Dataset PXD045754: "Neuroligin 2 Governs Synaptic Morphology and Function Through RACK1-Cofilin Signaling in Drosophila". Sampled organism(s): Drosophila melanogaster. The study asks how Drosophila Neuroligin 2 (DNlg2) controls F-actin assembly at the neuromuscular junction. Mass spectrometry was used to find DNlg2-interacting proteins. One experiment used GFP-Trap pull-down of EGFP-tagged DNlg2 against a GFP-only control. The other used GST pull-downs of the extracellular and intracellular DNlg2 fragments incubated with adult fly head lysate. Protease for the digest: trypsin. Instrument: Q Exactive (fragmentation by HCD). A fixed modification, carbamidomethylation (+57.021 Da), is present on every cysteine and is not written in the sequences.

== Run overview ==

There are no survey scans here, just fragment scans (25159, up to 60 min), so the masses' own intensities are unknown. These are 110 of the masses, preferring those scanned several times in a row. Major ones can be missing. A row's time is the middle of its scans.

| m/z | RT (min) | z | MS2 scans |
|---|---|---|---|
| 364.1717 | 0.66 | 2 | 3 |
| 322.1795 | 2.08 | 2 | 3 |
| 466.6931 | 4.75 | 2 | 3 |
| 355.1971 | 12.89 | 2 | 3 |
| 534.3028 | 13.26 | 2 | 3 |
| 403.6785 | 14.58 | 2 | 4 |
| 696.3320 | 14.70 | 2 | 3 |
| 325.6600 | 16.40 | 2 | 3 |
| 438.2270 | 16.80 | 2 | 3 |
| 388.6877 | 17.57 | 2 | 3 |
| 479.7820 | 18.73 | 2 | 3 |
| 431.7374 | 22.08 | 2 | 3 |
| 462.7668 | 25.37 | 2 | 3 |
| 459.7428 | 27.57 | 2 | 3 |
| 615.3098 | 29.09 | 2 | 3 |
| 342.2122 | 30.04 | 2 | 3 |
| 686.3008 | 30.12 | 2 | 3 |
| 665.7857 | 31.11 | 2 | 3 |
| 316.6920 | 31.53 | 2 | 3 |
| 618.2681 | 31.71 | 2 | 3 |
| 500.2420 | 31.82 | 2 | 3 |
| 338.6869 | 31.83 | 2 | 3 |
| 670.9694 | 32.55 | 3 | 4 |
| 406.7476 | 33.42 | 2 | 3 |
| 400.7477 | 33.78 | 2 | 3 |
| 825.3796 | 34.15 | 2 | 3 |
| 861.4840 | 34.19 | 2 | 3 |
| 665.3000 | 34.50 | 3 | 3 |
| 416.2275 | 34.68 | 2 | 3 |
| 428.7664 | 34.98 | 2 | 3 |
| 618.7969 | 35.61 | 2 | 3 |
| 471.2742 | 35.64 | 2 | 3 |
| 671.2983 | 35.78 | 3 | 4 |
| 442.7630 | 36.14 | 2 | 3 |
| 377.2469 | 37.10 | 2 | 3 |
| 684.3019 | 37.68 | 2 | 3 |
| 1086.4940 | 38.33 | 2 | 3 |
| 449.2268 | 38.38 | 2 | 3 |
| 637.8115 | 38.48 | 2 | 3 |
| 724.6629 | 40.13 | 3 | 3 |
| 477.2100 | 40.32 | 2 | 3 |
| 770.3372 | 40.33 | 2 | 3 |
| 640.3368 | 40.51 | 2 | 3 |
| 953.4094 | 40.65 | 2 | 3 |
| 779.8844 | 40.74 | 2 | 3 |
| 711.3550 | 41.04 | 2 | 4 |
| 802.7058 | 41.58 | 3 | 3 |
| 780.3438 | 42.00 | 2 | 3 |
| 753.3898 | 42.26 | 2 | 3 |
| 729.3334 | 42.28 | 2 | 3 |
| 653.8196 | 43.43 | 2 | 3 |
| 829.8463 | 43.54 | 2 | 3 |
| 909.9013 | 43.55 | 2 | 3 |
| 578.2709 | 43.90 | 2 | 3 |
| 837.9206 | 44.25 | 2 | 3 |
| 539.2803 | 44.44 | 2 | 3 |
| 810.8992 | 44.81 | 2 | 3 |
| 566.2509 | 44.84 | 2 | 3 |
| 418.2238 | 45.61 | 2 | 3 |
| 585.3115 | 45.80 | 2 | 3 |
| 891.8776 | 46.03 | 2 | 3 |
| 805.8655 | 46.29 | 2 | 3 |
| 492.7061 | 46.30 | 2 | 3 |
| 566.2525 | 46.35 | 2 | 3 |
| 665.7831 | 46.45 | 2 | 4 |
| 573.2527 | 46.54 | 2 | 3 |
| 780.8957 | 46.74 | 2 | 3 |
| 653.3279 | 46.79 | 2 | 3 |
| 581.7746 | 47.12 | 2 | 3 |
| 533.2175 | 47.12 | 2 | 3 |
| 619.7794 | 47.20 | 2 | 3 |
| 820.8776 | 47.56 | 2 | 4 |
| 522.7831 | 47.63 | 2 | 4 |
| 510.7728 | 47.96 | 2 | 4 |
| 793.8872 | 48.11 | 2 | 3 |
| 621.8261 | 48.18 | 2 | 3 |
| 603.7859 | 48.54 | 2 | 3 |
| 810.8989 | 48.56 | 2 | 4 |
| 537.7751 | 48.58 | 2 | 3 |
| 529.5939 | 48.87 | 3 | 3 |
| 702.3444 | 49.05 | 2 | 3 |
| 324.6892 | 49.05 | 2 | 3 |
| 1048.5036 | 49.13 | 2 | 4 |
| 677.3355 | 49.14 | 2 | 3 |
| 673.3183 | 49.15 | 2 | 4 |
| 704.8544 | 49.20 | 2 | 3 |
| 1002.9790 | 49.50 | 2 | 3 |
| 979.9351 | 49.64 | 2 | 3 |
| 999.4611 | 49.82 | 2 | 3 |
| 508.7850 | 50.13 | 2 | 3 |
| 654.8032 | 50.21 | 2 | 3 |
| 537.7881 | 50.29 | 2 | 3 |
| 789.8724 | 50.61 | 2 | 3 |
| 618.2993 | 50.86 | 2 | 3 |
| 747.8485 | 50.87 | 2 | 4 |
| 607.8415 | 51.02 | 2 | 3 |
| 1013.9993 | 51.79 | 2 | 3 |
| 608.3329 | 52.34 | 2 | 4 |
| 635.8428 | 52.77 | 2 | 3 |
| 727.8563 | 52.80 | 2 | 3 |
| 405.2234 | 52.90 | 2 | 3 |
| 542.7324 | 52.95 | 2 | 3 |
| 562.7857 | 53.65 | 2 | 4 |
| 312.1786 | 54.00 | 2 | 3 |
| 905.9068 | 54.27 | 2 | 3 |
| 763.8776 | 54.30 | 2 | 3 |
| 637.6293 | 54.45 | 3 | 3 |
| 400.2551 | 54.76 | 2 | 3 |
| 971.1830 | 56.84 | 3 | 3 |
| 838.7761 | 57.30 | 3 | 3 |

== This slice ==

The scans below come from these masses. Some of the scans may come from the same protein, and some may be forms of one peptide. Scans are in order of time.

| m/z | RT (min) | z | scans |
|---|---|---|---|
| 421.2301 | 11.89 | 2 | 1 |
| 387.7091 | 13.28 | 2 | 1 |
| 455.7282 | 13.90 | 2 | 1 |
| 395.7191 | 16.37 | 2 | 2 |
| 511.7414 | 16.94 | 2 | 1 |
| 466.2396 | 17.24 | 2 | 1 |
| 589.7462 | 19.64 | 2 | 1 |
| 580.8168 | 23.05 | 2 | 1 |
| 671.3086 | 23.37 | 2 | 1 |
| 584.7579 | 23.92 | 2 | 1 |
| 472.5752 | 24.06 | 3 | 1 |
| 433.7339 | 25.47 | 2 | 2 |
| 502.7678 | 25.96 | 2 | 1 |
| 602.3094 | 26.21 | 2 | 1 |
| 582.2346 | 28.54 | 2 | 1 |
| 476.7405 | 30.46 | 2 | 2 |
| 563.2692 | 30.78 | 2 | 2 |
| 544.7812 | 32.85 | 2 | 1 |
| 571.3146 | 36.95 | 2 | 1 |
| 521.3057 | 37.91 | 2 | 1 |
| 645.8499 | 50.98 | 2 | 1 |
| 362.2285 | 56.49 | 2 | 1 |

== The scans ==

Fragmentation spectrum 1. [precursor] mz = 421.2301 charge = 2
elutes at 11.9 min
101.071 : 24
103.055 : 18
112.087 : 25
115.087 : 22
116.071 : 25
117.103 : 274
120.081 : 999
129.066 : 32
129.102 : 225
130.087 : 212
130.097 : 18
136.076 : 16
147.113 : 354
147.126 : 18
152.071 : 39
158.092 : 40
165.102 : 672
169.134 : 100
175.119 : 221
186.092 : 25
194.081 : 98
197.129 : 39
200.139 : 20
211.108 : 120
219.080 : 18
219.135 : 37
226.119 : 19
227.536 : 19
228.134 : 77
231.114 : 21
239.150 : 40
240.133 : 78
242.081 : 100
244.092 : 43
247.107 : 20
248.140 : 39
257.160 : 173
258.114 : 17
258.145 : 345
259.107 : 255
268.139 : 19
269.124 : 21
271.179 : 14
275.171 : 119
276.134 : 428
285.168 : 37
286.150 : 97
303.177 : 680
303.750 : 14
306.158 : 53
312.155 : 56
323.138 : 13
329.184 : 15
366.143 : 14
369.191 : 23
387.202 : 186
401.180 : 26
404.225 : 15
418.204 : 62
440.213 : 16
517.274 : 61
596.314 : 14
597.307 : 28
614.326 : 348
Candidate: VQPVDQR, 99%
Fragment assignments: 303.177: y2, 614.326: y5, 175.119: y1, 211.108: b2-NH3, 286.150: y2-NH3, 228.134: b2, 418.204: y3, 517.274: y4, 312.155: int PVD, 158.092: y1-NH3, 285.168: y2-H2O, 401.180: y3-NH3, 112.087: imm(R-NH3), 101.071: imm(Q), 200.139: a2, 440.213: int QPVD, 596.314: y5-H2O

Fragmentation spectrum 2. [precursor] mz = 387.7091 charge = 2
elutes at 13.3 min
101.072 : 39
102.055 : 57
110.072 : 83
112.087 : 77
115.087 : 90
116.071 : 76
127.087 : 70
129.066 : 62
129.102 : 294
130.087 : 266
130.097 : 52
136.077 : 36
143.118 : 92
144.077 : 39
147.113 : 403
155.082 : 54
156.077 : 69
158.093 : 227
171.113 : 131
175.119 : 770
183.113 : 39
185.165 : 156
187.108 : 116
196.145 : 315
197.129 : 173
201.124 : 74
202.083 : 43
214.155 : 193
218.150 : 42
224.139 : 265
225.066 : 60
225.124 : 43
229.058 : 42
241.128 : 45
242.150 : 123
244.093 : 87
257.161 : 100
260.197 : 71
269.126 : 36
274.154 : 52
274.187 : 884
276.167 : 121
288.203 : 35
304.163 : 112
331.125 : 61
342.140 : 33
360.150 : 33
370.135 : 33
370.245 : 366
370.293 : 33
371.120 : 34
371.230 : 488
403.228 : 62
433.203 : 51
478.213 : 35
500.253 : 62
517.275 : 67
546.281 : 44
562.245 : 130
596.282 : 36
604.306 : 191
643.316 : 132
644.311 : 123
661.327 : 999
Candidate: IGSNEVR, 99%
Fragment assignments: 661.327: y6, 274.187: y2, 175.119: y1, 158.093: y1-NH3, 604.306: y5, 643.316: y6-H2O, 171.113: b2, 257.161: y2-NH3, 143.118: a2, 244.093: int NE, 112.087: imm(R-NH3), 517.275: y4, 403.228: y3, 331.125: int SNE, 102.055: imm(E), 202.083: int SN

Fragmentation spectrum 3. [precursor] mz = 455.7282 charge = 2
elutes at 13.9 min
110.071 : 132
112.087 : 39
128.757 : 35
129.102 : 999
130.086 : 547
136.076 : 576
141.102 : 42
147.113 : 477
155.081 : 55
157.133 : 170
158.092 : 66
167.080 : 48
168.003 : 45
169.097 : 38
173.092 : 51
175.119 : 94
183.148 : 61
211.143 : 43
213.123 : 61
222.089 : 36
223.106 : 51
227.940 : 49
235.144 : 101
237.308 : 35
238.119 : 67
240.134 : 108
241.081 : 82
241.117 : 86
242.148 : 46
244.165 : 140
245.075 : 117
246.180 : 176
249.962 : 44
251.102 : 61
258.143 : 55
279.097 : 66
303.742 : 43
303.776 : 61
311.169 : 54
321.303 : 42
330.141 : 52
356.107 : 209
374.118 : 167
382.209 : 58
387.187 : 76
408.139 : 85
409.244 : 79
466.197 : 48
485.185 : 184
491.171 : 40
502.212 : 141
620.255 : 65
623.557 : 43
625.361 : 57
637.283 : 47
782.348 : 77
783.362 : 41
Candidate: KEEDYVK, 99%
Fragment assignments: 129.102: y1-H2O, 136.076: imm(Y), 130.086: y1-NH3, 147.113: y1, 356.107: int EED-H2O, 485.185: b4-NH3, 246.180: y2, 374.118: int EED, 502.212: b4, 240.134: b2-H2O, 241.117: b2-NH3, 408.139: int EDY, 409.244: y3, 782.348: y6, 387.187: b3, 258.143: b2

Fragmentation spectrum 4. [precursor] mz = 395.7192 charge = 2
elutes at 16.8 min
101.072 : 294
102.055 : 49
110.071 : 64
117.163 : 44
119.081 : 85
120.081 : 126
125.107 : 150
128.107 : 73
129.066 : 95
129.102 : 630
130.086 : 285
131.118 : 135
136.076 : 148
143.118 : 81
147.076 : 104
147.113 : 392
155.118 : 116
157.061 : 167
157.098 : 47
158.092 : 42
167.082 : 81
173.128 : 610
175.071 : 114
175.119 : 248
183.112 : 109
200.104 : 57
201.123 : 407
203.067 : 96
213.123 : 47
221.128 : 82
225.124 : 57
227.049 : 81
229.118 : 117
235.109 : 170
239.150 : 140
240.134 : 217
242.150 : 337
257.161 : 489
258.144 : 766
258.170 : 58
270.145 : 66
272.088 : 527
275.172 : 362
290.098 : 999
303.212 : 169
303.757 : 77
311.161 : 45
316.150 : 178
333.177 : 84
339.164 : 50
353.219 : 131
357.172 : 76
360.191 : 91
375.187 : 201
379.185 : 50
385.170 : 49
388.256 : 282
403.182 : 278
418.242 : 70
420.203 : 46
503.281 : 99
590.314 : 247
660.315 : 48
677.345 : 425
Candidate: LSSDLQK, 99%
Fragment assignments: 290.098: int SSD, 258.144: y2-NH3, 129.102: y1-H2O, 173.128: a2, 272.088: int SSD-H2O, 257.161: y2-H2O, 677.345: y6, 201.123: b2, 147.113: y1, 275.172: y2, 101.072: imm(Q), 130.086: y1-NH3, 388.256: y3, 403.182: b4, 590.314: y5, 375.187: a4, 316.150: int SDL, 183.112: b2-H2O, 503.281: y4, 270.145: b3-H2O, 385.170: b4-H2O, 660.315: y6-NH3

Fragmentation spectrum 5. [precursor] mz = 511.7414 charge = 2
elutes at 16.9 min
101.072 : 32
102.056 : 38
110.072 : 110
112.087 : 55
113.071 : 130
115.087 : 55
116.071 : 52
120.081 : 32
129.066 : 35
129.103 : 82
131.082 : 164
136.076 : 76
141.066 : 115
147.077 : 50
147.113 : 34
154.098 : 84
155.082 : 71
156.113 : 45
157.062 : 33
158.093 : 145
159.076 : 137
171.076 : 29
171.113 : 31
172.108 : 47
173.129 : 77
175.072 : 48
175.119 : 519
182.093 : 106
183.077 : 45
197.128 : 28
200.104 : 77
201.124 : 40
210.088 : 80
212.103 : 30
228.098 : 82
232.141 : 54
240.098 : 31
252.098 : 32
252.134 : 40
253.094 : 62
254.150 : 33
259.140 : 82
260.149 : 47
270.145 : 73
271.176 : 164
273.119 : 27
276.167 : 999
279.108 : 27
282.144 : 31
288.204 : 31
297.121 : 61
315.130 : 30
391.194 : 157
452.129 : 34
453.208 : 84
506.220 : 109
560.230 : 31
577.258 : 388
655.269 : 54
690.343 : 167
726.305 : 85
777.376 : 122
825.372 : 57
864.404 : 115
Candidate: GTSSLADDTR, 99%
Fragment assignments: 276.167: y2, 175.119: y1, 577.258: y5, 690.343: y6, 131.082: a2, 391.194: y3, 158.093: y1-NH3, 159.076: b2, 777.376: y7, 864.404: y8, 141.066: b2-H2O, 506.220: y4, 259.140: y2-NH3, 228.098: b3-H2O, 173.129: int SL-CO, 112.087: imm(R-NH3), 147.077: int SS-CO, 175.072: int SS, 201.124: int SL, 157.062: int SS-H2O, 560.230: y5-NH3, 315.130: b4-H2O

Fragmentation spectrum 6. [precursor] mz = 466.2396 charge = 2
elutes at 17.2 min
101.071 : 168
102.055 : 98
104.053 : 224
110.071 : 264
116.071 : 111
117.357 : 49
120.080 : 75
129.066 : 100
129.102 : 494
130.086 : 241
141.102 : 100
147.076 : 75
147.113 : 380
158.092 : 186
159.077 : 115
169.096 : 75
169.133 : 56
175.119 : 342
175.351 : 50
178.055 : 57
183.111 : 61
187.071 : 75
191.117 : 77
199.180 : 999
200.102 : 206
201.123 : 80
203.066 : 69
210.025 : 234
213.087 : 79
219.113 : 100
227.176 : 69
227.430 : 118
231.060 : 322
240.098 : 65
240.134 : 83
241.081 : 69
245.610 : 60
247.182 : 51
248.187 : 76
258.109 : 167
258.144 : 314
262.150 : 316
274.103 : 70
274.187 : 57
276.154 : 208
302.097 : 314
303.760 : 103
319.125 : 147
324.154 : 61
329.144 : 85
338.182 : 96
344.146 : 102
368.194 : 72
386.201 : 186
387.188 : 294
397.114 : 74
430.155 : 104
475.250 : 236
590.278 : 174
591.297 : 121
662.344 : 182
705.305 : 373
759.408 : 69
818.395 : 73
Candidate: LIDDAQEK, 99%
Fragment assignments: 199.180: a2, 129.102: y1-H2O, 147.113: y1, 705.305: y6, 302.097: int DDA, 258.144: y2-H2O, 387.188: y3-NH3, 130.086: y1-NH3, 475.250: y4, 276.154: y2, 386.201: y3-H2O, 590.278: y5, 101.071: imm(Q), 430.155: int DDAQ, 344.146: int IDD, 102.055: imm(E), 329.144: int AQE, 818.395: y7, 227.176: b2

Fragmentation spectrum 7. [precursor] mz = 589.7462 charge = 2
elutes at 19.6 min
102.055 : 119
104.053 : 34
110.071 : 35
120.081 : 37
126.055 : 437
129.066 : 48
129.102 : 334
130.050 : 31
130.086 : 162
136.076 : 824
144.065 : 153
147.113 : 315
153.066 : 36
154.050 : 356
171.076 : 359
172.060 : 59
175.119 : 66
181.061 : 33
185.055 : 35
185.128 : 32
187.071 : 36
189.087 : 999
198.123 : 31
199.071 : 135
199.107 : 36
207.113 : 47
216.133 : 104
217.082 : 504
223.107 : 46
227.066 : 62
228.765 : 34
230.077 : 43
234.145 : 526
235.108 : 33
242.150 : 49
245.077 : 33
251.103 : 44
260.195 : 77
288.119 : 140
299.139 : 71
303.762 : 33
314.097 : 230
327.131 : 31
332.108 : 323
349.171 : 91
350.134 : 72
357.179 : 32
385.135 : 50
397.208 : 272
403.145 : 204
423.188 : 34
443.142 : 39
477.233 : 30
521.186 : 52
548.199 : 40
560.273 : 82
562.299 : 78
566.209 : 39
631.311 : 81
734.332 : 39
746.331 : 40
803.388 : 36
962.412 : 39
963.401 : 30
Candidate: SEDTDAYYSK, 99%
Fragment assignments: 189.087: a2, 136.076: imm(Y), 234.145: y2, 217.082: b2, 129.102: y1-H2O, 332.108: b3, 147.113: y1, 397.208: y3, 314.097: b3-H2O, 403.145: int DTDA, 130.086: y1-NH3, 288.119: int TDA, 199.071: b2-H2O, 102.055: imm(E), 216.133: y2-H2O, 560.273: y4, 631.311: y5, 350.134: int DAY, 299.139: int YY-CO, 227.066: int ED-H2O, 207.113: int AY-CO, 223.107: int YS-CO, 251.103: int YS, 746.331: y6, 962.412: y8, 187.071: int DA, 245.077: int ED, 235.108: int AY, 327.131: int YY

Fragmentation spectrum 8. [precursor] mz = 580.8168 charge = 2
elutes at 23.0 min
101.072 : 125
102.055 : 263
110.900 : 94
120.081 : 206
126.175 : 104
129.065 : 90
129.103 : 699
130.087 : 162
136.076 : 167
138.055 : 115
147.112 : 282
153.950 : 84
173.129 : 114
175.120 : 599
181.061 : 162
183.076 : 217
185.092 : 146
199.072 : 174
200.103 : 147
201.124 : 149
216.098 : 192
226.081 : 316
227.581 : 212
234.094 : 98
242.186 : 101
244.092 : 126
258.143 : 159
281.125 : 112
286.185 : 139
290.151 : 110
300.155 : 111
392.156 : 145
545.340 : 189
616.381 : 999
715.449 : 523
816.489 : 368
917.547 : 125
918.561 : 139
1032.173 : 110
Candidate: ENTTVAELKR, 99%
Fragment assignments: 616.381: y5, 175.120: y1, 715.449: y6, 816.489: y7, 226.081: b2-H2O, 102.055: a1, 216.098: a2, 545.340: y4, 201.124: int TV, 286.185: y2-NH3, 244.092: b2, 917.547: y8, 173.129: int TV-CO, 300.155: int VAE, 242.186: int LK

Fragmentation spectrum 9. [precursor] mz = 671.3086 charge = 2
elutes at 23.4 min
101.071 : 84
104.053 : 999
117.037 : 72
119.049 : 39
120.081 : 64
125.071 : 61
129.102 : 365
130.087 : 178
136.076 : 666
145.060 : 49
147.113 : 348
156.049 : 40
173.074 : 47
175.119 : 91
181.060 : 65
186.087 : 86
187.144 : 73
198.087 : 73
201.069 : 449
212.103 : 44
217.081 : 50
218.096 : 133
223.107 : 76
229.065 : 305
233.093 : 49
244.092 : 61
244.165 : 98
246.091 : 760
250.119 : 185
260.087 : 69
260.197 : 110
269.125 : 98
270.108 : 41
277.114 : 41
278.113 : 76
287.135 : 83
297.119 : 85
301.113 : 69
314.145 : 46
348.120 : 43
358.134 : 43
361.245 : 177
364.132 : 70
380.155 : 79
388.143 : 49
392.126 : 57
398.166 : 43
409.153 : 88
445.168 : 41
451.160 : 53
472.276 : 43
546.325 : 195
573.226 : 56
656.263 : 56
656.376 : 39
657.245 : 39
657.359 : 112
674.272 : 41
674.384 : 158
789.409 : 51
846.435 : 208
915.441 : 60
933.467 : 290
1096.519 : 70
Candidate: MNYSGDQGQTIK, 99%
Fragment assignments: 104.053: imm(M), 246.091: b2, 136.076: imm(Y), 129.102: y1-H2O, 147.113: y1, 229.065: b2-NH3, 933.467: y9, 846.435: y8, 546.325: y5, 250.119: int NY-CO, 130.087: y1-NH3, 361.245: y3, 674.384: y6, 218.096: a2, 657.359: y6-NH3, 260.197: y2, 269.125: int GQT-H2O, 409.153: b3, 186.087: int QG, 101.071: imm(Q), 287.135: int GQT, 278.113: int NY, 1096.519: y10, 301.113: int GDQ, 260.087: int SGD, 244.092: int DQ, 392.126: b3-NH3, 789.409: y7, 145.060: int SG, 314.145: int QGQ, 358.134: int GDQG, 472.276: y4-NH3, 656.376: y6-H2O

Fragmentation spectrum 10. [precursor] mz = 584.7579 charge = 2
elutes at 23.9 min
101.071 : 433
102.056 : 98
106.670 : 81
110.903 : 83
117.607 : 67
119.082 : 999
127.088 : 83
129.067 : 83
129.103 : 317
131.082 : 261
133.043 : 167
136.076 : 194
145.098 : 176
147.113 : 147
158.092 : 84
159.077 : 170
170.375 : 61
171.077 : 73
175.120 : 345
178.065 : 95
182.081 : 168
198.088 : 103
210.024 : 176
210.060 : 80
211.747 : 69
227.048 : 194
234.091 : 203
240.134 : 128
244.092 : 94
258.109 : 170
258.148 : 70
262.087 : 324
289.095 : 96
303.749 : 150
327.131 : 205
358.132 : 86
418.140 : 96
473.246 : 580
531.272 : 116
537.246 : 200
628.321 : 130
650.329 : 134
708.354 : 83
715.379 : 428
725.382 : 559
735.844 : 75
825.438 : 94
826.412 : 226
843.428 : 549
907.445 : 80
Candidate: TCQEISQM(ox)R, 90%
Fragment assignments: 473.246: y4-CH4SO, 101.071: imm(Q), 715.379: y6-CH4SO, 175.120: y1, 262.087: b2, 234.091: a2, 537.246: y4, 133.043: imm(C(cam)), 650.329: y5, 102.056: imm(E), 158.092: y1-NH3

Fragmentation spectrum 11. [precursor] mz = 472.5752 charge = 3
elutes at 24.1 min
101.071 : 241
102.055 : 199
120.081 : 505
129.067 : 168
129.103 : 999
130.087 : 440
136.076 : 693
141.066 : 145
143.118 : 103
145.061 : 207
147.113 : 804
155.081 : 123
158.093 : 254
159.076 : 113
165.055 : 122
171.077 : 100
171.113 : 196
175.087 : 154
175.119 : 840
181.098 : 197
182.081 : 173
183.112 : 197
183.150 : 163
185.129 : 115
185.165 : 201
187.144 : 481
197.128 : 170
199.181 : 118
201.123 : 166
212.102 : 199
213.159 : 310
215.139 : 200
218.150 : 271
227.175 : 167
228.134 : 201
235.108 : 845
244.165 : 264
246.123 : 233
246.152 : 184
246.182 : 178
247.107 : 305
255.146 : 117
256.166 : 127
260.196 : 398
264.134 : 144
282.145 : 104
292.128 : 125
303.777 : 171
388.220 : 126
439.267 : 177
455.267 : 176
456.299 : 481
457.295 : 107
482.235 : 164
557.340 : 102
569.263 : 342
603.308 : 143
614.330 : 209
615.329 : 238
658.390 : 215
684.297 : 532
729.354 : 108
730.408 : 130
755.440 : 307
Candidate: SGSEAGTAPTTPIAR, 99%
Fragment assignments: 175.119: y1, 456.299: y4, 755.440: y7, 158.093: y1-NH3, 658.390: y6, 145.061: b2, 102.055: imm(E), 246.152: y2, 439.267: y4-NH3, 455.267: y9-H2O^2+, 557.340: y5

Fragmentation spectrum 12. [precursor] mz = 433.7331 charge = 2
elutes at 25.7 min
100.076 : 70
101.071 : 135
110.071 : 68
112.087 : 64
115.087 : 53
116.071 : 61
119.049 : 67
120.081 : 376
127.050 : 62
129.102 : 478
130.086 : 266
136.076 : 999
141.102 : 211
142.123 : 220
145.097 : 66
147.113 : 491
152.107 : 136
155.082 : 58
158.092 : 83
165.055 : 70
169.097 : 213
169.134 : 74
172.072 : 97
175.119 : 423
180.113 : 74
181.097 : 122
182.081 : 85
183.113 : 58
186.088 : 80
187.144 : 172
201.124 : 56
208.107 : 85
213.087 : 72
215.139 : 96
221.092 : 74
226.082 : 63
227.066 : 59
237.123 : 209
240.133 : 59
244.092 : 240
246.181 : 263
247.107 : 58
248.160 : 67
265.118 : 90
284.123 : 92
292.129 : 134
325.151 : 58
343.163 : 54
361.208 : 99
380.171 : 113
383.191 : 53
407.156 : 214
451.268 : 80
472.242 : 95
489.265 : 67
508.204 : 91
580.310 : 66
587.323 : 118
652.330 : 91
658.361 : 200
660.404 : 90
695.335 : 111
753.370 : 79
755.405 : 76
Candidate: LTYQDVK, 99%
Fragment assignments: 136.076: imm(Y), 147.113: y1, 129.102: y1-H2O, 130.086: y1-NH3, 246.181: y2, 407.156: int YQD, 187.144: a2, 101.071: imm(Q), 361.208: y3, 215.139: b2, 472.242: y4-NH3, 652.330: y5, 508.204: int TYQD, 753.370: y6, 489.265: y4, 343.163: int QDV

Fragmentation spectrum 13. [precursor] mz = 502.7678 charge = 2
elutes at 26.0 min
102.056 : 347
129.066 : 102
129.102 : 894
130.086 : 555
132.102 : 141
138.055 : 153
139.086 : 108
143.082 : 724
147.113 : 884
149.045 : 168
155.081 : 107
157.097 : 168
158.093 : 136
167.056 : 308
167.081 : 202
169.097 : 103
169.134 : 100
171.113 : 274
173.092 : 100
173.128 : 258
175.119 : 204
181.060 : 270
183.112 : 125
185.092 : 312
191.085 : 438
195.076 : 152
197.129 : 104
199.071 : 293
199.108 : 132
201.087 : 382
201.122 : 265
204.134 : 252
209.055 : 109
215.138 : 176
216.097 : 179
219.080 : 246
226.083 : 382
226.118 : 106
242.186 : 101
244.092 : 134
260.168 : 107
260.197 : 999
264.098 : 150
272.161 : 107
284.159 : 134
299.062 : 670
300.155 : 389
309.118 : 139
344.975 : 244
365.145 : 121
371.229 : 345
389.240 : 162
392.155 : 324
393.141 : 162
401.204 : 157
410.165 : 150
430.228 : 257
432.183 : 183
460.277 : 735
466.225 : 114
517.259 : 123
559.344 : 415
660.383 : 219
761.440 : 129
Relative to scan 8, this peptide measures about 156.10 Da lighter. The peaks in common include that scan's b2. Moved by the same mass: scan 8's y4 to 389.240 (y3 here), y5 to 460.277 (y4 here), y6 to 559.344 (y5 here), y8 to 761.440 (y7 here).
Candidate: ENTTVAELK, 99%
Fragment assignments: 260.197: y2, 129.102: y1-H2O, 147.113: y1, 460.277: y4, 130.086: y1-NH3, 559.344: y5, 300.155: int VAE, 226.083: b2-H2O, 102.056: a1, 371.229: y3-H2O, 216.097: a2, 389.240: y3, 401.204: int TVAE, 244.092: b2, 761.440: y7, 272.161: int TVA, 242.186: y2-H2O

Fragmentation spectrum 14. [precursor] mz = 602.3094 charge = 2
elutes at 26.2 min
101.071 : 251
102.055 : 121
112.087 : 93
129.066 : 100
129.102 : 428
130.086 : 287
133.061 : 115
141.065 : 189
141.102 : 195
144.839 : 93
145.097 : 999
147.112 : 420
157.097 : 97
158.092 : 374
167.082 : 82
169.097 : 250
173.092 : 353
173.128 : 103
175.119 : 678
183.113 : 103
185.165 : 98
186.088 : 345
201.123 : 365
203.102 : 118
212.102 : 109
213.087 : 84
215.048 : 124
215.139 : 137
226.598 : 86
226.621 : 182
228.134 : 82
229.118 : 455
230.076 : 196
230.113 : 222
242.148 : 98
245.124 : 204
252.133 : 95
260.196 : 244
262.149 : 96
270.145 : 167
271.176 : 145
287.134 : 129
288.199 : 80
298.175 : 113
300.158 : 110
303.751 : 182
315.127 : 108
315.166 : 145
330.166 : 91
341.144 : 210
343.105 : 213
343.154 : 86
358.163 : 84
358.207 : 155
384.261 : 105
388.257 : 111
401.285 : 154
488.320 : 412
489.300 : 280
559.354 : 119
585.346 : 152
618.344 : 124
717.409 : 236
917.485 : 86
Candidate: TANAEVETQLK, 90%
Fragment assignments: 145.097: a2, 129.102: y1-H2O, 147.112: y1, 173.092: b2, 130.086: y1-NH3, 489.300: y4, 101.071: imm(Q), 260.196: y2, 717.409: y6, 341.144: b4-NH3, 287.134: b3, 618.344: y5, 102.055: imm(E), 388.257: y3, 315.127: int NAE, 330.166: int VET, 917.485: y8, 358.163: int EVE

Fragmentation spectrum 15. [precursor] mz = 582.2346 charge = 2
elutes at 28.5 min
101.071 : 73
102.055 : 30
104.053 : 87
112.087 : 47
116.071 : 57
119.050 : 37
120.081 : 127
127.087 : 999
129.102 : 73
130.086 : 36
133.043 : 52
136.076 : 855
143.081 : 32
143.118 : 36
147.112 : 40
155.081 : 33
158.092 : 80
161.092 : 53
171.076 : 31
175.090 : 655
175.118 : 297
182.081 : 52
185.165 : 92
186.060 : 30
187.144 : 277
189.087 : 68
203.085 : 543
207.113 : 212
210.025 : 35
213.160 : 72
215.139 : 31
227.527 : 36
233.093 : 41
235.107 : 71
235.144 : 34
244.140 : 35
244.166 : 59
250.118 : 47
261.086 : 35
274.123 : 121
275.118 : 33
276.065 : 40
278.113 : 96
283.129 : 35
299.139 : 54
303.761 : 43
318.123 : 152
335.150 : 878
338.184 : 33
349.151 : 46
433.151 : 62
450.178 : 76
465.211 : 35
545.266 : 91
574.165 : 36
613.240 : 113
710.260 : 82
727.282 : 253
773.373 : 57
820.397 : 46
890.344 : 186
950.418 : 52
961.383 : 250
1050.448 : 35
Candidate: AMAYNYDCR, 99%
Fragment assignments: 335.150: y2, 136.076: imm(Y), 175.090: a2, 203.085: b2, 175.118: y1, 727.282: y5, 961.383: y7, 207.113: int AY-CO, 890.344: y6, 318.123: y2-NH3, 274.123: b3, 613.240: y4, 278.113: int YN, 104.053: imm(M), 710.260: y5-NH3, 158.092: y1-NH3, 450.178: y3, 235.107: int AY, 433.151: y3-NH3, 133.043: imm(C(cam)), 250.118: int YN-CO, 112.087: imm(R-NH3), 349.151: int AYN, 276.065: int DC

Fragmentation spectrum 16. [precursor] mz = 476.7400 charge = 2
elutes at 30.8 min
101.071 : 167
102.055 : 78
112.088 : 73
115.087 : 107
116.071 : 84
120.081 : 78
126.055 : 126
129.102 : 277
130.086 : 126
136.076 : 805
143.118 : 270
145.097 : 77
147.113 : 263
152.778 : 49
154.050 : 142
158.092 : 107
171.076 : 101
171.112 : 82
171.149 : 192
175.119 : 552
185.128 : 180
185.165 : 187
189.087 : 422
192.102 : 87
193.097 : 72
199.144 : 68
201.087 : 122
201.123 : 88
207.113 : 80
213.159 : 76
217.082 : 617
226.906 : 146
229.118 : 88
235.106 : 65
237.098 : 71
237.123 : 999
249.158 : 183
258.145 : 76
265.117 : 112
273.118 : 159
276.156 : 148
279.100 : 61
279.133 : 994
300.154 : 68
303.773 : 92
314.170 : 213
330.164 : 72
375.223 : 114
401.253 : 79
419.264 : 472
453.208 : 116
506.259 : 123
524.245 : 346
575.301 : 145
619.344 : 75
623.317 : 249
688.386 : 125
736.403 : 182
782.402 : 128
Candidate: SELVAYDR, 98%
Fragment assignments: 136.076: imm(Y), 217.082: b2, 175.119: y1, 189.087: a2, 524.245: y4, 623.317: y5, 736.403: y6, 273.118: y2-NH3, 453.208: y3, 158.092: y1-NH3, 102.055: imm(E), 112.088: imm(R-NH3), 330.164: b3

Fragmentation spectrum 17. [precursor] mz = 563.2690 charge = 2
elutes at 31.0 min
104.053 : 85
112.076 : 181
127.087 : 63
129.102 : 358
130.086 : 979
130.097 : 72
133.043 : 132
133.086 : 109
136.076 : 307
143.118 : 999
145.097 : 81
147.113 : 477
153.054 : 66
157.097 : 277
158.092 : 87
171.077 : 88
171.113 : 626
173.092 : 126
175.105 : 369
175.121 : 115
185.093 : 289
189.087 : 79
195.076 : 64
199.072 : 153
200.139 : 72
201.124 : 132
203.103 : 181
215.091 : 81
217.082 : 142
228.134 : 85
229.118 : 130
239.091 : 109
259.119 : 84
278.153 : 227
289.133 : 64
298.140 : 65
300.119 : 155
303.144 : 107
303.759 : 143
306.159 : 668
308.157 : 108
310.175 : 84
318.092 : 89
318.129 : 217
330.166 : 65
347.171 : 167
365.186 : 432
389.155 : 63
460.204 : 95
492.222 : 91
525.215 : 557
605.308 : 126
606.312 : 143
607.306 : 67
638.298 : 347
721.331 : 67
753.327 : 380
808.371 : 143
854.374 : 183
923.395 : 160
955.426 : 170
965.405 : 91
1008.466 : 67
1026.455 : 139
Candidate: VATTDLCSMK, 99%
Fragment assignments: 143.118: a2, 130.086: y1-NH3, 171.113: b2, 525.215: y4, 147.113: y1, 365.186: y3, 753.327: y6, 129.102: y1-H2O, 638.298: y5, 185.093: int TT-H2O, 278.153: y2, 318.129: int TTD, 854.374: y7, 203.103: int TT, 955.426: y8, 347.171: y3-H2O, 300.119: int TTD-H2O, 199.072: int TD-H2O, 217.082: int TD, 1026.455: y9, 201.124: int DL-CO, 133.043: imm(C(cam)), 229.118: int DL, 173.092: int AT, 104.053: imm(M), 145.097: int AT-CO, 189.087: int TD-CO, 330.166: int TDL

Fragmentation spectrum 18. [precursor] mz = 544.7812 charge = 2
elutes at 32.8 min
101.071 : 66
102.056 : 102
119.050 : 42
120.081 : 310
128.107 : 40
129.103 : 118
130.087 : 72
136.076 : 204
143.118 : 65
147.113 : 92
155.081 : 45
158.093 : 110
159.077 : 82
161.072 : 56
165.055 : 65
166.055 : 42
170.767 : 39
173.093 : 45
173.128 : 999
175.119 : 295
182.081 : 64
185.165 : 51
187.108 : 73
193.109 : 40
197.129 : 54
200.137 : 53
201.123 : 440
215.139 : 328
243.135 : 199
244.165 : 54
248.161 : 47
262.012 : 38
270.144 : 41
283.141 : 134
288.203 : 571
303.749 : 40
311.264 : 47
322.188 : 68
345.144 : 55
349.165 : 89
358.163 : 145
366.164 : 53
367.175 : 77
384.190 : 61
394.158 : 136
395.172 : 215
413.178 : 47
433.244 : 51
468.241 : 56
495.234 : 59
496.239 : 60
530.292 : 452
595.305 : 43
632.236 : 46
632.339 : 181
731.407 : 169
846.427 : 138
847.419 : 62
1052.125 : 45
Candidate: LEDVGTADIR, 99%
Fragment assignments: 288.203: y2, 215.139: a2, 175.119: y1, 243.135: b2, 632.339: y6, 731.407: y7, 358.163: b3, 846.427: y8, 158.093: y1-NH3, 102.056: imm(E), 496.239: b5-H2O, 345.144: int GTAD

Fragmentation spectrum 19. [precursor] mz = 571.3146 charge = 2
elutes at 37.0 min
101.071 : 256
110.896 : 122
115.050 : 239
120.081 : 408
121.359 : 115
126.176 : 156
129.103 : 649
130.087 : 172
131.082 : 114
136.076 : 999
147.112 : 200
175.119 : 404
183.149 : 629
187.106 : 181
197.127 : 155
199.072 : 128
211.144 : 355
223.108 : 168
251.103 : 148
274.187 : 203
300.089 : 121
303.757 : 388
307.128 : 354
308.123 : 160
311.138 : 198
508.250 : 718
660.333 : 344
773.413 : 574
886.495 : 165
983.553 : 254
Candidate: GTPLIQEEVR, 99%
Fragment assignments: 773.413: y6, 175.119: y1, 660.333: y5, 101.071: imm(Q), 983.553: y8, 274.187: y2, 886.495: y7, 131.082: a2

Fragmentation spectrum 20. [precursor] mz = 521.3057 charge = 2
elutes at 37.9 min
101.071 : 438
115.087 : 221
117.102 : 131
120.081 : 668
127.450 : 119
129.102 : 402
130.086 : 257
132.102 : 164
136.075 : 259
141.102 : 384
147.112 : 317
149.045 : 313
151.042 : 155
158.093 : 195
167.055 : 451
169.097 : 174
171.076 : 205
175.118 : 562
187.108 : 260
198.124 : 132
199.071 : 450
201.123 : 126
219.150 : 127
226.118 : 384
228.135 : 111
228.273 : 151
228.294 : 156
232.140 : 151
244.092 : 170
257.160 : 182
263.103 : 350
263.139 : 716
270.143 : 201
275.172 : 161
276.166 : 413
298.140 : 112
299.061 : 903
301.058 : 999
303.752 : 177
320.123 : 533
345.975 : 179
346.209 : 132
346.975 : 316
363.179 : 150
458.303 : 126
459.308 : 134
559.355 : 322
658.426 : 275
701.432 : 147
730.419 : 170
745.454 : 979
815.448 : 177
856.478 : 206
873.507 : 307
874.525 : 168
Candidate: APQSVTILGR, 99%
Fragment assignments: 745.454: y7, 175.118: y1, 101.071: imm(Q), 141.102: a2, 559.355: y5, 873.507: y8, 658.426: y6, 856.478: y8-NH3, 158.093: y1-NH3, 169.097: b2, 232.140: y2, 458.303: y4

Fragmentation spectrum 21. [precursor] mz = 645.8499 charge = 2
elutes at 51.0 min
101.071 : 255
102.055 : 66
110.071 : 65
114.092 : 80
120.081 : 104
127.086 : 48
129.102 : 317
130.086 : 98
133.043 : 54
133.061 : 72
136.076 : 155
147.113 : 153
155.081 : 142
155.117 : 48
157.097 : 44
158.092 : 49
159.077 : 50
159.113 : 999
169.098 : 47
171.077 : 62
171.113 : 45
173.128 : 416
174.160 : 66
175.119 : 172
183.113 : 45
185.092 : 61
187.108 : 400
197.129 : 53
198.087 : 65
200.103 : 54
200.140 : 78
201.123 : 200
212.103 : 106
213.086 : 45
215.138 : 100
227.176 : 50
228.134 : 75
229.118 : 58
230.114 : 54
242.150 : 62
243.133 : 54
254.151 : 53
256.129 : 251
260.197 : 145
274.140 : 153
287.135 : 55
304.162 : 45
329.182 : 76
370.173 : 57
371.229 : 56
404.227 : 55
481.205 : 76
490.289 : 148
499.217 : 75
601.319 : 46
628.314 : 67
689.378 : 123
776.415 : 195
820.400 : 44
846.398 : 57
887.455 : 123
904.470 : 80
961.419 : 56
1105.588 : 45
Candidate: SVSLQSAQTELK, 99%
Fragment assignments: 159.113: a2, 173.128: int SL-CO, 187.108: b2, 129.102: y1-H2O, 101.071: imm(Q), 256.129: b3-H2O, 201.123: int SL, 776.415: y7, 274.140: b3, 147.113: y1, 490.289: y4, 260.197: y2, 689.378: y6, 887.455: y8-NH3, 212.103: int QT-H2O, 215.138: int EL-CO, 130.086: y1-NH3, 904.470: y8, 329.182: int SLQ, 102.055: imm(E), 242.150: int LQ, 371.229: y3-H2O, 287.135: int QSA, 230.114: int QT, 200.103: int AQ, 243.133: int EL, 159.077: int SA, 169.098: b2-H2O, 601.319: y5-NH3, 183.113: int SL-H2O

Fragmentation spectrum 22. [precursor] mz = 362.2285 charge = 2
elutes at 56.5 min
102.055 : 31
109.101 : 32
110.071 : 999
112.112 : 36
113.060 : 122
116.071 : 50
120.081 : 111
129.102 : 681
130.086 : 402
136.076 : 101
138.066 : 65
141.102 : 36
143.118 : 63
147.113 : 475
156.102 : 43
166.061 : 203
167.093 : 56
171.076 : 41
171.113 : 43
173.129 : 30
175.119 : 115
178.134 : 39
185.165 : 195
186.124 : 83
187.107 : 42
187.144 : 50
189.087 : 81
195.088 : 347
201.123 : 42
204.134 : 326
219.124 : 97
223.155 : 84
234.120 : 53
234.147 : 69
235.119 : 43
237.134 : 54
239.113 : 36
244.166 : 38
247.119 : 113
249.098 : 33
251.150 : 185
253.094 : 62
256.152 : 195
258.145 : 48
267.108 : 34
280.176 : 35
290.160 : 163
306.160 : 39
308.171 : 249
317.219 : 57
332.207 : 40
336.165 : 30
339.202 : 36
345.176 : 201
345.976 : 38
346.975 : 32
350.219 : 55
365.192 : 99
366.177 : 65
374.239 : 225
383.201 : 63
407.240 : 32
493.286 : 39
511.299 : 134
Candidate: VLHGIGK, 99%
Fragment assignments: 110.071: imm(H), 129.102: y1-H2O, 147.113: y1, 130.086: y1-NH3, 195.088: int HG, 204.134: y2, 308.171: int LHG, 374.239: y4, 185.165: a2, 256.152: y5^2+, 251.150: int LH, 511.299: y5, 365.192: int HGIG, 223.155: int LH-CO, 186.124: y2-H2O, 143.118: int GI-CO, 317.219: y3, 167.093: int HG-CO, 350.219: b3, 171.113: int GI, 187.107: y2-NH3, 332.207: b3-H2O, 407.240: b4

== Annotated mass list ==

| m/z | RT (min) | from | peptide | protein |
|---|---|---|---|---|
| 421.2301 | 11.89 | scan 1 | VQPVDQR | EloB |
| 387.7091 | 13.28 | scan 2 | IGSNEVR | poe |
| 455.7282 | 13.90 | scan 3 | KEEDYVK | Tppl |
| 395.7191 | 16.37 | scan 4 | LSSDLQK | poe |
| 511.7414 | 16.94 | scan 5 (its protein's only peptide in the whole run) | GTSSLADDTR | Pfdn1 (rests on one peptide) |
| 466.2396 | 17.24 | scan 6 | LIDDAQEK | poe |
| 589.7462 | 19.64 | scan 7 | SEDTDAYYSK | poe |
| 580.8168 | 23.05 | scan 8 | ENTTVAELKR | EloB |
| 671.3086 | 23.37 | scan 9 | MNYSGDQGQTIK | poe |
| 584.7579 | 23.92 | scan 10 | TCQEISQM(ox)R | poe |
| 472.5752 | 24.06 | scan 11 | SGSEAGTAPTTPIAR | poe |
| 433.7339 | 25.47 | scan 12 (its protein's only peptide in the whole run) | LTYQDVK | Kdm5 (rests on one peptide) |
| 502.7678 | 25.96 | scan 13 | ENTTVAELK | EloB |
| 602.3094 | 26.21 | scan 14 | TANAEVETQLK | poe |
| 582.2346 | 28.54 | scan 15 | AMAYNYDCR | poe |
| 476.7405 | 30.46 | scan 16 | SELVAYDR | poe |
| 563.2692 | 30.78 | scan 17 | VATTDLCSMK | poe |
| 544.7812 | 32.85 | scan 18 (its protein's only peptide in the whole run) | LEDVGTADIR | Ptpmeg2 (rests on one peptide) |
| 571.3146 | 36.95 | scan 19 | GTPLIQEEVR | poe |
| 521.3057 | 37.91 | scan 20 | APQSVTILGR | poe |
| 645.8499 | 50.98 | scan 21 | SVSLQSAQTELK | poe |
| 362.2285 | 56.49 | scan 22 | VLHGIGK | Tppl |

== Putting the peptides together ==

- Scans 1, 8 and 13: 3 peptides of Elongin-B (EloB, O44226). These scans cover residues 20-29 and 37-43 of its 118 residues.
- Scans 2, 4, 6, 7, 9, 10, 11, 14, 15, 16, 17, 19, 20 and 21: 14 peptides of Protein purity of essence (poe, Q9VLT5). These scans cover residues 432-446, 1185-1191, 1332-1342, 1865-1871, 2004-2015, 2517-2526, 3428-3436, 3510-3519, 3750-3761, 3957-3964, 4005-4013, 4033-4042, 4152-4161 and 4409-4416 of its 5322 residues.
- Scans 3 and 22: 2 peptides of Trehalose 6-phosphate phosphatase (Tppl, Q9VM18). These scans cover residues 12-18 and 229-235 of its 276 residues.